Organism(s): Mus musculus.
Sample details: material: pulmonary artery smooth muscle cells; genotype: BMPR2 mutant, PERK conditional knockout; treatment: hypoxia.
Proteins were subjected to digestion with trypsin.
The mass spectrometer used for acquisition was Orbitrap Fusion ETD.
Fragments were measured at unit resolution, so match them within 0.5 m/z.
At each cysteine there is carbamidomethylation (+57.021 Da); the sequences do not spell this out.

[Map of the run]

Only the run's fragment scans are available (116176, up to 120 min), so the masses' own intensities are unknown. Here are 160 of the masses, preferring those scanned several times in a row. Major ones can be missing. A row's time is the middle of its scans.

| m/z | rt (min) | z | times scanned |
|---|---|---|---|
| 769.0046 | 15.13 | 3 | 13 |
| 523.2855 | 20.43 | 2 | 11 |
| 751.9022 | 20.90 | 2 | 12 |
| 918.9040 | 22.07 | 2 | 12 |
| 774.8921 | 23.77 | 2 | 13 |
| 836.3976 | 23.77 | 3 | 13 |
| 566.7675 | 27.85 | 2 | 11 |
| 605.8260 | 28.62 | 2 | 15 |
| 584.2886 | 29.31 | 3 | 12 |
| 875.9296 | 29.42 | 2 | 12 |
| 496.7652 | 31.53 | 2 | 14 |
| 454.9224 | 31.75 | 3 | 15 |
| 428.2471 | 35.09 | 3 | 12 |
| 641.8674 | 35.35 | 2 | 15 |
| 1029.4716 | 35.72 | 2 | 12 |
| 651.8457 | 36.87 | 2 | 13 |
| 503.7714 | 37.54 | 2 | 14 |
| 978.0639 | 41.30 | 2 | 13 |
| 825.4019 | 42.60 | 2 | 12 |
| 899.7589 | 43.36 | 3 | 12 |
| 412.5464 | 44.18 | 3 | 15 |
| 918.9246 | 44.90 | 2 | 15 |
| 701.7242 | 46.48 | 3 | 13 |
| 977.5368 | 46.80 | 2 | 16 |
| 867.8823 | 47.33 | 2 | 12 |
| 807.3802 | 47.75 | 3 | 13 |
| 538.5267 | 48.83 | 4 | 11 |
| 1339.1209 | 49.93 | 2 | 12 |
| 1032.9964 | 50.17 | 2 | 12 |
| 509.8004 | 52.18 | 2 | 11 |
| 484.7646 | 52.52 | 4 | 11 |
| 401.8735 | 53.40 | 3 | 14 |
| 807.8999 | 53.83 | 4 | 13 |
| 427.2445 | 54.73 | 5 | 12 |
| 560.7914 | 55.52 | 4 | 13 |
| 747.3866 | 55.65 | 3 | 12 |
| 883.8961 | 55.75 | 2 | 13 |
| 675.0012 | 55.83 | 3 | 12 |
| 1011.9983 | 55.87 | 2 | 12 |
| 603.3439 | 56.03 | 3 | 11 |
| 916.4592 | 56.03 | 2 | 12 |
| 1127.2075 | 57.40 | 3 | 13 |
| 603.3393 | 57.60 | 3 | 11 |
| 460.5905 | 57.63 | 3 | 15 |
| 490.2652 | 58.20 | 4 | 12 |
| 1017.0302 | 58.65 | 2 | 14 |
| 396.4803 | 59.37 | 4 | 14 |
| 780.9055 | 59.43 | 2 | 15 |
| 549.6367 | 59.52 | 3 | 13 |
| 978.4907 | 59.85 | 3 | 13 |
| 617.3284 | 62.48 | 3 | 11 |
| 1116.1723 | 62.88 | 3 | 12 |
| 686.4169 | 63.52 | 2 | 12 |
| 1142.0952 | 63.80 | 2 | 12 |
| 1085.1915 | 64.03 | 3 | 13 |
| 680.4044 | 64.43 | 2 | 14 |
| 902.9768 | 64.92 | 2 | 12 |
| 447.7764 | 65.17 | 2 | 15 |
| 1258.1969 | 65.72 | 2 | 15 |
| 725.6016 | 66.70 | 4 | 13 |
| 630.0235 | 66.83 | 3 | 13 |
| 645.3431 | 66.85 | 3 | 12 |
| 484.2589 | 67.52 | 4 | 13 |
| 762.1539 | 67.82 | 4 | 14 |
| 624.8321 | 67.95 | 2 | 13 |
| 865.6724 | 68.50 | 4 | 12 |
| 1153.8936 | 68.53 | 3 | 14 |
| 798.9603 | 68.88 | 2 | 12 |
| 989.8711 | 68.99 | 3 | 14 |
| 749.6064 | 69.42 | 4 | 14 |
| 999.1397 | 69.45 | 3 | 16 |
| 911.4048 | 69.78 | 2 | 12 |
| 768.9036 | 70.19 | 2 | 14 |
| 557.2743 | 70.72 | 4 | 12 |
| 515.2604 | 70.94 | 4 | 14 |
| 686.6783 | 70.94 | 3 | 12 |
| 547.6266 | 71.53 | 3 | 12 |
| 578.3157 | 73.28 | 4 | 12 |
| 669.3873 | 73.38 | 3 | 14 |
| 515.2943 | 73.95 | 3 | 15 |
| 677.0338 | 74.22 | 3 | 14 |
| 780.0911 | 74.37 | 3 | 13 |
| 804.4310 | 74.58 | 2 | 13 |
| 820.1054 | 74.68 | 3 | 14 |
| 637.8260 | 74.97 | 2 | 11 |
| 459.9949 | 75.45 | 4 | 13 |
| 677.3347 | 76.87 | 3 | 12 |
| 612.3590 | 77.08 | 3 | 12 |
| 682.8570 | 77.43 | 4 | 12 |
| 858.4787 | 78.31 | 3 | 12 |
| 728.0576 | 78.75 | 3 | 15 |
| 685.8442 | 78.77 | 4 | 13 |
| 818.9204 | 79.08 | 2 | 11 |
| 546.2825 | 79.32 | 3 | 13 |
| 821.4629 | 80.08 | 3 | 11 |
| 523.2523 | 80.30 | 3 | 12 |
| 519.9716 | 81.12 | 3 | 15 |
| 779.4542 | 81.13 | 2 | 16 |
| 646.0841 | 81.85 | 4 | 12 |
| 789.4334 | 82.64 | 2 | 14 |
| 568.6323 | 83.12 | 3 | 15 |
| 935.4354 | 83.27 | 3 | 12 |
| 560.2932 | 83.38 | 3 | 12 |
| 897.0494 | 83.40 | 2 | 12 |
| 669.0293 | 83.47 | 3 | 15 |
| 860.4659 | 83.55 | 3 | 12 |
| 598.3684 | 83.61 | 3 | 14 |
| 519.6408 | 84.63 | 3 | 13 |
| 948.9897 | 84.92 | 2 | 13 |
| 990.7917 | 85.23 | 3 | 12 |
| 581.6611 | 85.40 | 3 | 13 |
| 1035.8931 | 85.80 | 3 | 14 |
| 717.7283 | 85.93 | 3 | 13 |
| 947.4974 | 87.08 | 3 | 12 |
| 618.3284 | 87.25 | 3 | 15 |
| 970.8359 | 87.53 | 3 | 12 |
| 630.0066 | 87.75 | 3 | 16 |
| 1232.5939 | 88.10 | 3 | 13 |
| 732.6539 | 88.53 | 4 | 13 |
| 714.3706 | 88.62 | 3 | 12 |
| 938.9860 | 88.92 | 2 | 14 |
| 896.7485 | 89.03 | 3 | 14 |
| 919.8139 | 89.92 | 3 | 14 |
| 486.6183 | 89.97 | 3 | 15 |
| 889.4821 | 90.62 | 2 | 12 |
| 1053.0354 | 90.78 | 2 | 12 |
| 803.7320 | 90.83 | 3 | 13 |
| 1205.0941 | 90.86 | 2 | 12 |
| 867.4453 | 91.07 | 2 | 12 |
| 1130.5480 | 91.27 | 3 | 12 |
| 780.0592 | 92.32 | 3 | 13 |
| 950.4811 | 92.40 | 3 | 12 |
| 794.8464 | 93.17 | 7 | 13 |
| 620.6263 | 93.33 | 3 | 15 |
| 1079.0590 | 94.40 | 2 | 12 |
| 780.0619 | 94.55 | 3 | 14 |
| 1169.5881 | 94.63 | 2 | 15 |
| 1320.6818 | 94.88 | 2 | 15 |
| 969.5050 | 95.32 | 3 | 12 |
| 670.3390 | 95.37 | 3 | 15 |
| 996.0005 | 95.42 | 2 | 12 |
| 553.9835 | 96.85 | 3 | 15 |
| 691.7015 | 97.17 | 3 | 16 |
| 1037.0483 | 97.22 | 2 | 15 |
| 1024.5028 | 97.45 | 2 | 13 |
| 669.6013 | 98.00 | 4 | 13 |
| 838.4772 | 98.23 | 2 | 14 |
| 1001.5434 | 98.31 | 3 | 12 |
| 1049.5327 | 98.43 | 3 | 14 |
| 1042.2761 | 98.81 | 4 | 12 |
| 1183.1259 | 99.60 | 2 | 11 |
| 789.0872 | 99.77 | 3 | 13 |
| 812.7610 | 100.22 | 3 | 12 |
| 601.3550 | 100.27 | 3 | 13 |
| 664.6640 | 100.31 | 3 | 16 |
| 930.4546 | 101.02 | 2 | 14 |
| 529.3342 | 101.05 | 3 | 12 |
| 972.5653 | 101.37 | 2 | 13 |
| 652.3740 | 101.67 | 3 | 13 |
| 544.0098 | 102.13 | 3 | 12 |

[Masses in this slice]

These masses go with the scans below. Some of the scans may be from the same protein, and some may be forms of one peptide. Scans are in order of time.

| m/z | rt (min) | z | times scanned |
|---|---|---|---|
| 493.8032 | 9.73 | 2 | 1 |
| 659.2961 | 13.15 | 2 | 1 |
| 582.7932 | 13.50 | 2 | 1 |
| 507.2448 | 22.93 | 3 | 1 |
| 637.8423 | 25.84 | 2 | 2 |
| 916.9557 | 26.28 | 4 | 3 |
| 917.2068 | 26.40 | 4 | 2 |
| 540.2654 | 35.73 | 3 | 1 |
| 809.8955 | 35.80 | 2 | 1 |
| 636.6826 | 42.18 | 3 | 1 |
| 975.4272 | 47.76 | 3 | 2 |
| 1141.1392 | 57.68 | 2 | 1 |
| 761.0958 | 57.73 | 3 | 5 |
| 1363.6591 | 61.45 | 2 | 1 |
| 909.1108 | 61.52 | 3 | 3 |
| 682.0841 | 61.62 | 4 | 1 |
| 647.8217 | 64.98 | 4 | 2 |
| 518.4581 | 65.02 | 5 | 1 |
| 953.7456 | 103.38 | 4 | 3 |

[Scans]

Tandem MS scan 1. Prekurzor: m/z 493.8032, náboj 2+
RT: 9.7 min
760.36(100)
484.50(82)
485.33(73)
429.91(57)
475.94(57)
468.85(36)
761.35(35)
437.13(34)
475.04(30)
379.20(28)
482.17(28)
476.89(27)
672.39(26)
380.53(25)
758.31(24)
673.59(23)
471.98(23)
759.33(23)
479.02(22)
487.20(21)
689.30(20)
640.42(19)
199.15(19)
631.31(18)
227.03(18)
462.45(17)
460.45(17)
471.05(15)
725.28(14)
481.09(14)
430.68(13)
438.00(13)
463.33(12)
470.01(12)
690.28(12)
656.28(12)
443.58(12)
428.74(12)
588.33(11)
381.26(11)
What each peak is: {"199.15": "a2", "227.03": "b2", "437.13": "y8 2+", "482.17": "b5-H2O", "484.50": "precursor-H2O 2+", "487.20": "y4", "588.33": "y5", "656.28": "b6", "689.30": "y6", "690.28": "y6 isotope", "760.36": "y7", "761.35": "y7 isotope"}
Best match: ILATTRPSK
Chance of being right: 0.99
Other contenders: -
From: Protein NDNF (Ndnf, Q8C119)

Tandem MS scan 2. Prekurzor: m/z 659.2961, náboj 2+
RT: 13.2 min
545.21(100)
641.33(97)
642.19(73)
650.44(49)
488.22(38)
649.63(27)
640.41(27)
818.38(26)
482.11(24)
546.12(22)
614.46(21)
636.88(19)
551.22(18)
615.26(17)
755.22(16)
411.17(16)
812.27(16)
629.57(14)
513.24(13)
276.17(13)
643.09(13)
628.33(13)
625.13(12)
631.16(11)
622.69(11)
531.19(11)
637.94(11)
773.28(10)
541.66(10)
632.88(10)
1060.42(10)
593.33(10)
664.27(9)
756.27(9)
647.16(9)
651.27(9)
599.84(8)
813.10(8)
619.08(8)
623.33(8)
What each peak is: {"276.17": "y2", "482.11": "b4-H2O", "488.22": "y4", "545.21": "y5", "546.12": "y5 isotope", "640.41": "y6-H2O", "641.33": "y6-NH3", "650.44": "precursor-H2O 2+", "755.22": "b6-H2O", "773.28": "b6", "812.27": "b7-H2O", "813.10": "b7-H2O isotope", "818.38": "y7", "1060.42": "y9"}
Best match: EQNQCLGPDTR
Chance of being right: 0.99
Other contenders: -
From: Protein NDNF (Ndnf, Q8C119)

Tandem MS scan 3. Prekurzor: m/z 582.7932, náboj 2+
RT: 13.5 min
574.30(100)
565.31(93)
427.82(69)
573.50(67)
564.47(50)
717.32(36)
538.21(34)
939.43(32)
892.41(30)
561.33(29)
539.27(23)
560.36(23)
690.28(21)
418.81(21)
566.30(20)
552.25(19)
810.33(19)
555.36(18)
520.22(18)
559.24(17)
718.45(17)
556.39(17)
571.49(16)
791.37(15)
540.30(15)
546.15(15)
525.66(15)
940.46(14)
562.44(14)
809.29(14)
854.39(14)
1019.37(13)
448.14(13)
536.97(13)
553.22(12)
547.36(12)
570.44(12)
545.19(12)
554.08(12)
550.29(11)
What each peak is: {"427.82": "y7 2+", "448.14": "b3", "573.50": "precursor-H2O 2+", "717.32": "y6", "718.45": "y6 isotope", "854.39": "y7"}
Best match: YFHSQNLQK
Chance of being right: 0.85
Other contenders: -
From: Protein NDNF (Ndnf, Q8C119)

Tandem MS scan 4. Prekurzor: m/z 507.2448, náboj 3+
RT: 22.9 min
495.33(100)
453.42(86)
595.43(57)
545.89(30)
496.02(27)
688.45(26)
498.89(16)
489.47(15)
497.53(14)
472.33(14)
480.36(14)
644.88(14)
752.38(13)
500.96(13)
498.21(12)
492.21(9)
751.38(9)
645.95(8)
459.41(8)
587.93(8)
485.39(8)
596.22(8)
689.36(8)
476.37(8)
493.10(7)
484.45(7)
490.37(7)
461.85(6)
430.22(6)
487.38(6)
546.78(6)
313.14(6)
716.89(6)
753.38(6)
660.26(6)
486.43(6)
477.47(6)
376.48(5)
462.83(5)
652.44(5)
What each peak is: {"313.14": "b4-H2O", "430.22": "b5", "459.41": "y11 3+", "480.36": "y7 2+", "545.89": "y8 2+", "595.43": "y4 or y9 2+", "644.88": "y10 2+", "688.45": "y11 2+"}
Best match: GSSVVMYSNEKYR
Chance of being right: 0.90
Other contenders: -
From: Sphingosine-1-phosphate lyase 1 (Sgpl1, Q8R0X7)

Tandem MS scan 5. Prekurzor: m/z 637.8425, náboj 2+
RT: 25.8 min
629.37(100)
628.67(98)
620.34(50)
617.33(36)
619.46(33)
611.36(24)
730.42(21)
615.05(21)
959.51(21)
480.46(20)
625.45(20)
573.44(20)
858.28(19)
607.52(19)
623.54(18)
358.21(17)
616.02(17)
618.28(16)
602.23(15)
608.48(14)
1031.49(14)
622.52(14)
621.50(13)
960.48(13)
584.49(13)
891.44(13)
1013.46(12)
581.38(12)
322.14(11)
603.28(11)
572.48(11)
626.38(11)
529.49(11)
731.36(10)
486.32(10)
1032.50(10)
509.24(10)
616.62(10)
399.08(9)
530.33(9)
What each peak is: {"358.21": "y3", "399.08": "b4-H2O", "480.46": "y8 2+", "486.32": "y4", "573.44": "y10 2+", "617.33": "y5", "618.28": "y5 isotope", "628.67": "precursor-H2O 2+", "730.42": "y6", "731.36": "y6 isotope", "959.51": "y8", "960.48": "y8 isotope", "1013.46": "b9-H2O", "1031.49": "b9", "1032.50": "b9 isotope"}
Best match: ESVTQIMKNPK
Chance of being right: 0.99
Other contenders: -
From: Sphingosine-1-phosphate lyase 1 (Sgpl1, Q8R0X7)

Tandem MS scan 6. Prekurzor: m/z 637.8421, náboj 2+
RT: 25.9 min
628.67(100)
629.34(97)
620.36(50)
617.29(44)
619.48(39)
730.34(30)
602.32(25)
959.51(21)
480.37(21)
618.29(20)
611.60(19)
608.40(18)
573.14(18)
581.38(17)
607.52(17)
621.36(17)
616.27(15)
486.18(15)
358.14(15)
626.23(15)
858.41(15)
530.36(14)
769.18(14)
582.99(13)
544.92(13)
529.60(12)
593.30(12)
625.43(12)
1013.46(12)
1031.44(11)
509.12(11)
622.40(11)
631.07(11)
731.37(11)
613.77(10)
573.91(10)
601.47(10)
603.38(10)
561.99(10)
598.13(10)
Same precursor as scan 5 and at about the same time. Recurring here: scan 5's b9, y3, y4, y5, y6, y8 and y8 2+.
What each peak is: {"358.14": "y3", "480.37": "y8 2+", "486.18": "y4", "617.29": "y5", "618.29": "y5 isotope", "628.67": "precursor-H2O 2+", "730.34": "y6", "731.37": "y6 isotope", "858.41": "y7", "959.51": "y8", "1013.46": "b9-H2O", "1031.44": "b9"}
Best match: ESVTQIMKNPK
Chance of being right: 0.99
Other contenders: -
From: Sphingosine-1-phosphate lyase 1 (Sgpl1, Q8R0X7)

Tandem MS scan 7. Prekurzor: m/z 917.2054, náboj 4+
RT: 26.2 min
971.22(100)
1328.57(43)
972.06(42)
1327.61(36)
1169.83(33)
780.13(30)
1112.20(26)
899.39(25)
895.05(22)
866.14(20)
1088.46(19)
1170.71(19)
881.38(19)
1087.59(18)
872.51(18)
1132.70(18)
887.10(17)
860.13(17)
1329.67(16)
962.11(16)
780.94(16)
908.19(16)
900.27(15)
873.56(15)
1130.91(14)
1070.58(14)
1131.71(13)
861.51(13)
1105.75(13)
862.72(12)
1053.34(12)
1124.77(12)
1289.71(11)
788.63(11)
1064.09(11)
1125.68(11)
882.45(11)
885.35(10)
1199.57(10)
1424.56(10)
What each peak is: {"866.14": "y24 3+", "872.51": "y7", "887.10": "y16 2+", "971.22": "y18 2+", "1070.58": "b10", "1087.59": "y9", "1169.83": "y22 2+", "1289.71": "y11 or b25 2+", "1327.61": "b12", "1424.56": "b13"}
Best match: GFQPSRPTAQQEPDGKPASSPVIMASQTTHKEEK at M+1
Chance of being right: 0.55
Other contenders: GFQPSRPTAQQ(deam)EPDGKPASSPVIMASQTTHKEEK [0.10]; GFQPSRPTAQQEPDGKPASSPVIMASQ(deam)TTHKEEK [0.05]
From: Coatomer subunit beta' (Copb2, O55029), if the peptide is right

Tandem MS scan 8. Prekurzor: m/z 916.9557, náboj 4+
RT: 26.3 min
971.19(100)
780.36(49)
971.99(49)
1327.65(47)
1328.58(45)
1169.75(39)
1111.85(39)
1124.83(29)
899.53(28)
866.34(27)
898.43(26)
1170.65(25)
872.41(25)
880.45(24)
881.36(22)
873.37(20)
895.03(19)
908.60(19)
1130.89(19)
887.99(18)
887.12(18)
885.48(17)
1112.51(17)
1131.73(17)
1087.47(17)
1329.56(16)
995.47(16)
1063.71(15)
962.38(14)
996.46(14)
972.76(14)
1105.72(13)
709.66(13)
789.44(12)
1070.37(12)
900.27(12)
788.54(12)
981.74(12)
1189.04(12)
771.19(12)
What each peak is: {"709.66": "y20 3+", "771.19": "y6", "780.36": "y22 3+", "872.41": "y7", "887.12": "y16 2+", "908.60": "y25 3+", "971.19": "y18 2+", "1063.71": "y20 2+", "1087.47": "y9", "1111.85": "y31 3+", "1169.75": "y22 2+", "1189.04": "b23 2+", "1327.65": "b12", "1328.58": "b12 isotope"}
Best match: GFQPSRPTAQQEPDGKPASSPVIMASQTTHKEEK
Chance of being right: 0.90
Other contenders: -
From: Coatomer subunit beta' (Copb2, O55029)

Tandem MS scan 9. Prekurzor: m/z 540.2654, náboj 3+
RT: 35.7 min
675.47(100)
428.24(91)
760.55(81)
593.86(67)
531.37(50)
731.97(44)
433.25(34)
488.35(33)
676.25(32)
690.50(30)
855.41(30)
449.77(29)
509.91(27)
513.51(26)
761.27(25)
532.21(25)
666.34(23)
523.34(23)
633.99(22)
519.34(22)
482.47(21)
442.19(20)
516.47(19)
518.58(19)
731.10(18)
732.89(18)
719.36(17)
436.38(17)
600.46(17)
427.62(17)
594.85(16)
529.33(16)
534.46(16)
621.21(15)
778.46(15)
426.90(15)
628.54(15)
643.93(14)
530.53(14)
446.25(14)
What each peak is: {"433.25": "b4", "488.35": "y12 3+", "593.86": "y10 2+", "666.34": "y6 or b12 2+", "675.47": "y11 2+", "731.97": "y12 2+", "760.55": "y13 2+"}
Best match: VGLYTQCMGPSHLR
Chance of being right: 0.90
Other contenders: -
From: Slit homolog 2 protein (Slit2, Q9R1B9)

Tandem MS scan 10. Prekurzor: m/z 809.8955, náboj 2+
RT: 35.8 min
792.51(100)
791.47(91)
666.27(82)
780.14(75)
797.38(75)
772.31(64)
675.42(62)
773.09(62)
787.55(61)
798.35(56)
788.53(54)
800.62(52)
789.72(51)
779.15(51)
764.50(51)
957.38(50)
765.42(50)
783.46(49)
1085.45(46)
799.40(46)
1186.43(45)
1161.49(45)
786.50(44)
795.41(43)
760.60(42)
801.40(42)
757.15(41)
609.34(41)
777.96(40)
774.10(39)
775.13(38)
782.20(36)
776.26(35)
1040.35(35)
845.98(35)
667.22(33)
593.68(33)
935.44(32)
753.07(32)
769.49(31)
What each peak is: {"593.68": "y10 2+", "609.34": "y5", "666.27": "y6", "667.22": "y6 isotope", "675.42": "y11 2+", "797.38": "y7", "800.62": "precursor-H2O 2+", "957.38": "y8", "1085.45": "y9", "1186.43": "y10"}
Best match: VGLYTQCMGPSHLR
Chance of being right: 0.99
Other contenders: -
From: Slit homolog 2 protein (Slit2, Q9R1B9)

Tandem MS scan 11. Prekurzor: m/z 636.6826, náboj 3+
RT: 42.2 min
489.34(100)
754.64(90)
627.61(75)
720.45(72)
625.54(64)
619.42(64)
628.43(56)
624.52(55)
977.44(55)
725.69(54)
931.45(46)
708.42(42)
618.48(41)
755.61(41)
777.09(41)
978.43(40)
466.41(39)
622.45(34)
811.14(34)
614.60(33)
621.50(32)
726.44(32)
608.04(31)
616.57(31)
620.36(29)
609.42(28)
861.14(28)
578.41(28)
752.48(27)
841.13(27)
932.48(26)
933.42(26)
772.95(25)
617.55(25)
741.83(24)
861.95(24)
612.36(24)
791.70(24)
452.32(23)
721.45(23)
What each peak is: {"452.32": "b4-NH3", "466.41": "b8 2+", "489.34": "y8 2+", "614.60": "y10 2+", "720.45": "y12 2+", "752.48": "y6", "777.09": "y13 2+", "811.14": "b14 2+", "841.13": "y14 2+", "931.45": "b8", "932.48": "b8 isotope", "977.44": "y8", "978.43": "y8 isotope"}
Best match: LNKIPDHIPQYTAELR
Chance of being right: 0.90
Other contenders: -
From: Slit homolog 2 protein (Slit2, Q9R1B9)

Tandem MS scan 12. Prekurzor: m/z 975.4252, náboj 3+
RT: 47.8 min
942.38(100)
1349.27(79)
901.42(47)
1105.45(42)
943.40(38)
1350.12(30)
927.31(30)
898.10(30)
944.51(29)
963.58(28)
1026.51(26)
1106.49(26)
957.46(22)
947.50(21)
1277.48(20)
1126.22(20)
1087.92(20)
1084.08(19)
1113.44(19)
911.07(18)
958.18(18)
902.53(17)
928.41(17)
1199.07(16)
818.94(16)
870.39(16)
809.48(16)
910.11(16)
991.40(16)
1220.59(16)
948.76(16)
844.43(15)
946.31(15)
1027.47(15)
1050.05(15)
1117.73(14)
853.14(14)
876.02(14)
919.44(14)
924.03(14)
What each peak is: {"853.14": "b15 2+", "898.10": "y15 2+", "901.42": "b16-H2O 2+", "942.38": "y8", "943.40": "y8 isotope", "1026.51": "y17 2+", "1105.45": "y9", "1106.49": "y9 isotope", "1126.22": "y19 2+", "1220.59": "y10", "1277.48": "y11", "1349.27": "y23 2+"}
Best match: QVSTEEAQAWCKDNGDYPYFETSAK
Chance of being right: 0.90
Other contenders: -
From: Ras-related protein Rab-9A (Rab9a, Q9R0M6)

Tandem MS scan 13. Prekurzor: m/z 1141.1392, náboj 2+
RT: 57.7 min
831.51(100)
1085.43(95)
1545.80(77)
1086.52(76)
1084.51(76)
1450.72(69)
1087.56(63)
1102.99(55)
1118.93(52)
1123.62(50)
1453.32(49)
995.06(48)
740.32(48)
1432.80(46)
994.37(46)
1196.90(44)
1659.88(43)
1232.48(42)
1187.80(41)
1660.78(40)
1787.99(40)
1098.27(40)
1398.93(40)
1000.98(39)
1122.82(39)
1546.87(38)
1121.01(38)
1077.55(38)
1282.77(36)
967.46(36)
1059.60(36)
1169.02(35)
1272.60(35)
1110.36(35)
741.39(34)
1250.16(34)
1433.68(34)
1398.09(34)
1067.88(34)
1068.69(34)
What each peak is: {"831.51": "y7", "1450.72": "b13", "1545.80": "y13", "1546.87": "y13 isotope", "1659.88": "y14", "1787.99": "y15"}
Best match: GVHTVKNPENFKVPLDVIFK
Chance of being right: 0.90
Other contenders: -
From: Lysosome-associated membrane glycoprotein 2 (Lamp2, P17047)

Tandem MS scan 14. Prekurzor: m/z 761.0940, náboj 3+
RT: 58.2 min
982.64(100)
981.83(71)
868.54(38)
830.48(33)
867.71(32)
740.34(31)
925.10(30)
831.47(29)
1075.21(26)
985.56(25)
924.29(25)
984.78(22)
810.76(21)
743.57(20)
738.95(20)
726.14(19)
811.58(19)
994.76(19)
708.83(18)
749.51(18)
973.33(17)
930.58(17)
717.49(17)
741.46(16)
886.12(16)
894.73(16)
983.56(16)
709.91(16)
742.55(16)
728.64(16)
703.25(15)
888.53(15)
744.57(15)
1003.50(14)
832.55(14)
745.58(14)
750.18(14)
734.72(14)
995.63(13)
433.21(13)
What each peak is: {"726.14": "b13 2+", "830.48": "y14 2+", "888.53": "b16 2+", "894.73": "y15 2+", "930.58": "y8", "985.56": "b18-H2O 2+ or y17-H2O 2+", "994.76": "y17 2+ or b18 2+"}
Best match: GVHTVKNPENFKVPLDVIFK
Chance of being right: 0.90
Other contenders: -
From: Lysosome-associated membrane glycoprotein 2 (Lamp2, P17047)

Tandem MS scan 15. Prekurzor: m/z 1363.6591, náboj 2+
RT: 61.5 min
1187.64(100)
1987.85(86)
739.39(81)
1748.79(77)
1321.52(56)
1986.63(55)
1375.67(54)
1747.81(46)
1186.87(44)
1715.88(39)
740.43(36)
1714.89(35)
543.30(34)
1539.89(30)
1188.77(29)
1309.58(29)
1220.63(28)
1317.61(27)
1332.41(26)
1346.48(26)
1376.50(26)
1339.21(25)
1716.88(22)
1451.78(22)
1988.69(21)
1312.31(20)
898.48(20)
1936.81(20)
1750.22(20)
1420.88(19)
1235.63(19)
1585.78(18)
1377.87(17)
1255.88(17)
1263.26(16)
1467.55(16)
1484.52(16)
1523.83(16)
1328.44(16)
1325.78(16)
What each peak is: {"543.30": "y5", "739.39": "y7", "740.43": "y7 isotope", "1220.63": "y22 2+", "1375.67": "y13", "1376.50": "y13 isotope", "1585.78": "b14", "1748.79": "y16", "1936.81": "y18", "1987.85": "b18", "1988.69": "b18 isotope"}
Best match: NTAMLVCSTPQ(deam)FPHGVMDPVPEVAK
Chance of being right: 0.65
Other contenders: NTAMLVCSTPQFPHGVMDPVPEVAK at M+1 [0.05]
A deamidated peptide is hard to tell from a heavier isotope of the unmodified one.
From: Sphingosine-1-phosphate lyase 1 (Sgpl1, Q8R0X7), if the peptide is right

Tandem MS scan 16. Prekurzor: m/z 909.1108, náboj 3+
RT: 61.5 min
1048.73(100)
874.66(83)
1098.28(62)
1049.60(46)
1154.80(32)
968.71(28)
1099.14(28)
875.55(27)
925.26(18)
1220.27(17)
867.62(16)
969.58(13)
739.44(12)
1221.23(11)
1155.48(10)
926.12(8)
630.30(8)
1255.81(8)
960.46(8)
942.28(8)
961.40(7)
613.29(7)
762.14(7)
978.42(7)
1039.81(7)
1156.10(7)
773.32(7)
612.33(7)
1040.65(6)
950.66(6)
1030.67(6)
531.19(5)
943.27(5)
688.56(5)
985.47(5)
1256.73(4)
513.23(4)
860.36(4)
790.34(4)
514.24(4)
What each peak is: {"513.23": "b5-H2O", "531.19": "b5", "612.33": "b6-H2O", "613.29": "b6-NH3", "630.30": "b6", "688.56": "y13 2+", "739.44": "y7", "762.14": "y14 2+", "773.32": "b7-NH3", "790.34": "b7", "860.36": "b8-NH3", "874.66": "y16 2+", "925.26": "y17 2+", "960.46": "b9-H2O", "968.71": "y18 2+", "978.42": "b9", "985.47": "y9", "1048.73": "y19 2+", "1098.28": "y20 2+", "1154.80": "y21 2+", "1220.27": "y22 2+", "1255.81": "y23 2+"}
Best match: NTAMLVCSTPQFPHGVMDPVPEVAK
Chance of being right: 0.99
Other contenders: -
From: Sphingosine-1-phosphate lyase 1 (Sgpl1, Q8R0X7)

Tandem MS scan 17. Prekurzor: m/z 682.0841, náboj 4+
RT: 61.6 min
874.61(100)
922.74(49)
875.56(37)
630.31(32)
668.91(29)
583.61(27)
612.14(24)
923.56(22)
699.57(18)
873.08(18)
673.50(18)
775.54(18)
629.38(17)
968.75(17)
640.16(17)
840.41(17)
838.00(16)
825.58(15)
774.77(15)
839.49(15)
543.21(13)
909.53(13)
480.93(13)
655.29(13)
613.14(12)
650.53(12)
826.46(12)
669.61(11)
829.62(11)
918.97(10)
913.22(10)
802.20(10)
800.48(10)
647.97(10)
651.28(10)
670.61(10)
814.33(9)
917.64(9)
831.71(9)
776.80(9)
Same neutral mass as scan 16, at another charge and at about the same time. Recurring here: that scan's b6, y16 2+ and y18 2+.
What each peak is: {"543.21": "y5", "630.31": "b6", "640.16": "y12 2+ or y18-H2O 3+", "874.61": "y16 2+", "968.75": "y18 2+"}
Best match: NTAMLVCSTPQFPHGVMDPVPEVAK
Chance of being right: 0.90
Other contenders: -
From: Sphingosine-1-phosphate lyase 1 (Sgpl1, Q8R0X7)

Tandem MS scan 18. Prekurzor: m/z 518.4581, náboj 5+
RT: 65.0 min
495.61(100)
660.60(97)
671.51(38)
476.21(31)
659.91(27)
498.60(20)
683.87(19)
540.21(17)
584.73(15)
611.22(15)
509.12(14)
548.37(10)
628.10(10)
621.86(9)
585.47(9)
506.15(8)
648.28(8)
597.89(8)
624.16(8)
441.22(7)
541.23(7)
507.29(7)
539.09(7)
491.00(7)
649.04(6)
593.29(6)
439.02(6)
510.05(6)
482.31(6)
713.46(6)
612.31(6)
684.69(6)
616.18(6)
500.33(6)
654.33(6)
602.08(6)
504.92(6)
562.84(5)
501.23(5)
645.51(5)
What each peak is: {"441.22": "b4", "482.31": "y4", "540.21": "b5", "541.23": "b5 isotope", "584.73": "y16 3+ or y10 2+", "611.22": "b6", "612.31": "b6 isotope", "683.87": "y19 3+"}
Best match: TPEIVAPESAHAAFDKAAHYFGMK
Chance of being right: 0.90
Other contenders: -
From: Sphingosine-1-phosphate lyase 1 (Sgpl1, Q8R0X7)

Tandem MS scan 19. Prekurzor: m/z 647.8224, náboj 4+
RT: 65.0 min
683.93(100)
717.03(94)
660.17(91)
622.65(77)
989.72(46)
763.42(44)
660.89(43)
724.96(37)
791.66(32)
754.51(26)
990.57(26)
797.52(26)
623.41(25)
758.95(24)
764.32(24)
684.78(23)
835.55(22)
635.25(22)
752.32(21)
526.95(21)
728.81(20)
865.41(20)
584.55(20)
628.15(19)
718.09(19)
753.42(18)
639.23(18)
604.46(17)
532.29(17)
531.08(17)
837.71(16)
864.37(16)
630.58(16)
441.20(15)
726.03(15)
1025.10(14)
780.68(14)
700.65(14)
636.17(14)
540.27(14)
Same neutral mass as scan 18, at another charge and at about the same time. Shared peaks include scan 18's b4, b5 and y19 3+.
What each peak is: {"441.20": "b4", "526.95": "y9 2+", "540.27": "b5", "660.17": "y18 3+", "683.93": "y19 3+", "717.03": "y20 3+", "728.81": "y13 2+", "752.32": "b21 3+", "797.52": "y14 2+ or y22 3+", "989.72": "y18 2+", "1025.10": "y19 2+"}
Best match: TPEIVAPESAHAAFDKAAHYFGMK
Chance of being right: 0.90
Other contenders: -
From: Sphingosine-1-phosphate lyase 1 (Sgpl1, Q8R0X7)

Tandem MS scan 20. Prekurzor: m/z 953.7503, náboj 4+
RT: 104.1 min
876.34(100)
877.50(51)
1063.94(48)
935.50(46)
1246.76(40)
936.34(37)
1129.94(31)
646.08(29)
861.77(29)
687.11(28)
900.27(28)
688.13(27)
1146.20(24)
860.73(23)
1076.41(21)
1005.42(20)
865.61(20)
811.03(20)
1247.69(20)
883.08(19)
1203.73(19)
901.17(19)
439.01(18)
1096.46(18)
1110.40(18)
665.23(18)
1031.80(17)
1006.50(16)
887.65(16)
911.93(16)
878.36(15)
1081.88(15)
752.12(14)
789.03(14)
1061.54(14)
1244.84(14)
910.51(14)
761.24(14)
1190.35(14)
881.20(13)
What each peak is: {"761.24": "y7-H2O or y14 2+", "811.03": "y15 2+", "876.34": "y8", "877.50": "y8 isotope", "1005.42": "y9", "1006.50": "y9 isotope", "1076.41": "y10 or b9", "1081.88": "y20 2+", "1096.46": "b20 2+", "1110.40": "y21 2+", "1146.20": "b21 2+"}
Best match: NLVSIIFCEAVAIYGIIMAIVISNMAEPFSATEPK
Chance of being right: 0.90
Other contenders: -
From: V-type proton ATPase 21 kDa proteolipid subunit c'' (Atp6v0b, Q91V37)

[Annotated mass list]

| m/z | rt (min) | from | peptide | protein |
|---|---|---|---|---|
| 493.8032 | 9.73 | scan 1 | ILATTRPSK | Ndnf |
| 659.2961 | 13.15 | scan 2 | EQNQCLGPDTR | Ndnf |
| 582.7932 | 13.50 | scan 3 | YFHSQNLQK | Ndnf |
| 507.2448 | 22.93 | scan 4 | GSSVVMYSNEKYR | Sgpl1 |
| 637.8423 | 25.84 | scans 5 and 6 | ESVTQIMKNPK | Sgpl1 |
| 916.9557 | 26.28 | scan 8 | GFQPSRPTAQQEPDGKPASSPVIMASQTTHKEEK | Copb2 |
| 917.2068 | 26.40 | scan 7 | GFQPSRPTAQQEPDGKPASSPVIMASQTTHKEEK at M+1 (uncertain) | Copb2, if the peptide is right |
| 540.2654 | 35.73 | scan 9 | VGLYTQCMGPSHLR | Slit2 |
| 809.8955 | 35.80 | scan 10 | VGLYTQCMGPSHLR | Slit2 |
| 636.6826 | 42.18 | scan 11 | LNKIPDHIPQYTAELR | Slit2 |
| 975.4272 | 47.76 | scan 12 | QVSTEEAQAWCKDNGDYPYFETSAK | Rab9a |
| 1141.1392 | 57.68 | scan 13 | GVHTVKNPENFKVPLDVIFK | Lamp2 |
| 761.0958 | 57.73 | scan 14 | GVHTVKNPENFKVPLDVIFK | Lamp2 |
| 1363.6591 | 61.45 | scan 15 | NTAMLVCSTPQ(deam)FPHGVMDPVPEVAK (uncertain) | Sgpl1, if the peptide is right |
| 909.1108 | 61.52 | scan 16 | NTAMLVCSTPQFPHGVMDPVPEVAK | Sgpl1 |
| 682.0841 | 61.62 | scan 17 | NTAMLVCSTPQFPHGVMDPVPEVAK | Sgpl1 |
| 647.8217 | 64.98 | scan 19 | TPEIVAPESAHAAFDKAAHYFGMK | Sgpl1 |
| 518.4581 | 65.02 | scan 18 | TPEIVAPESAHAAFDKAAHYFGMK | Sgpl1 |
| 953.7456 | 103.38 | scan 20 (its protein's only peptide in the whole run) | NLVSIIFCEAVAIYGIIMAIVISNMAEPFSATEPK | Atp6v0b (rests on one peptide) |

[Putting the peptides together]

- Scans 1, 2 and 3: 3 peptides of Protein NDNF (Ndnf, Q8C119). These scans cover residues 433-441, 497-507 and 517-525 of its 568 residues.
- Scans 4, 5, 6, 16, 17, 18 and 19: 4 peptides of Sphingosine-1-phosphate lyase 1 (Sgpl1, Q8R0X7). These scans cover residues 232-255, 279-303, 360-372 and 506-516 of its 568 residues. Scan 15 may belong here too.
- Scans 9, 10 and 11: 2 peptides of Slit homolog 2 protein (Slit2, Q9R1B9). These scans cover residues 230-243 and 516-531 of its 1521 residues.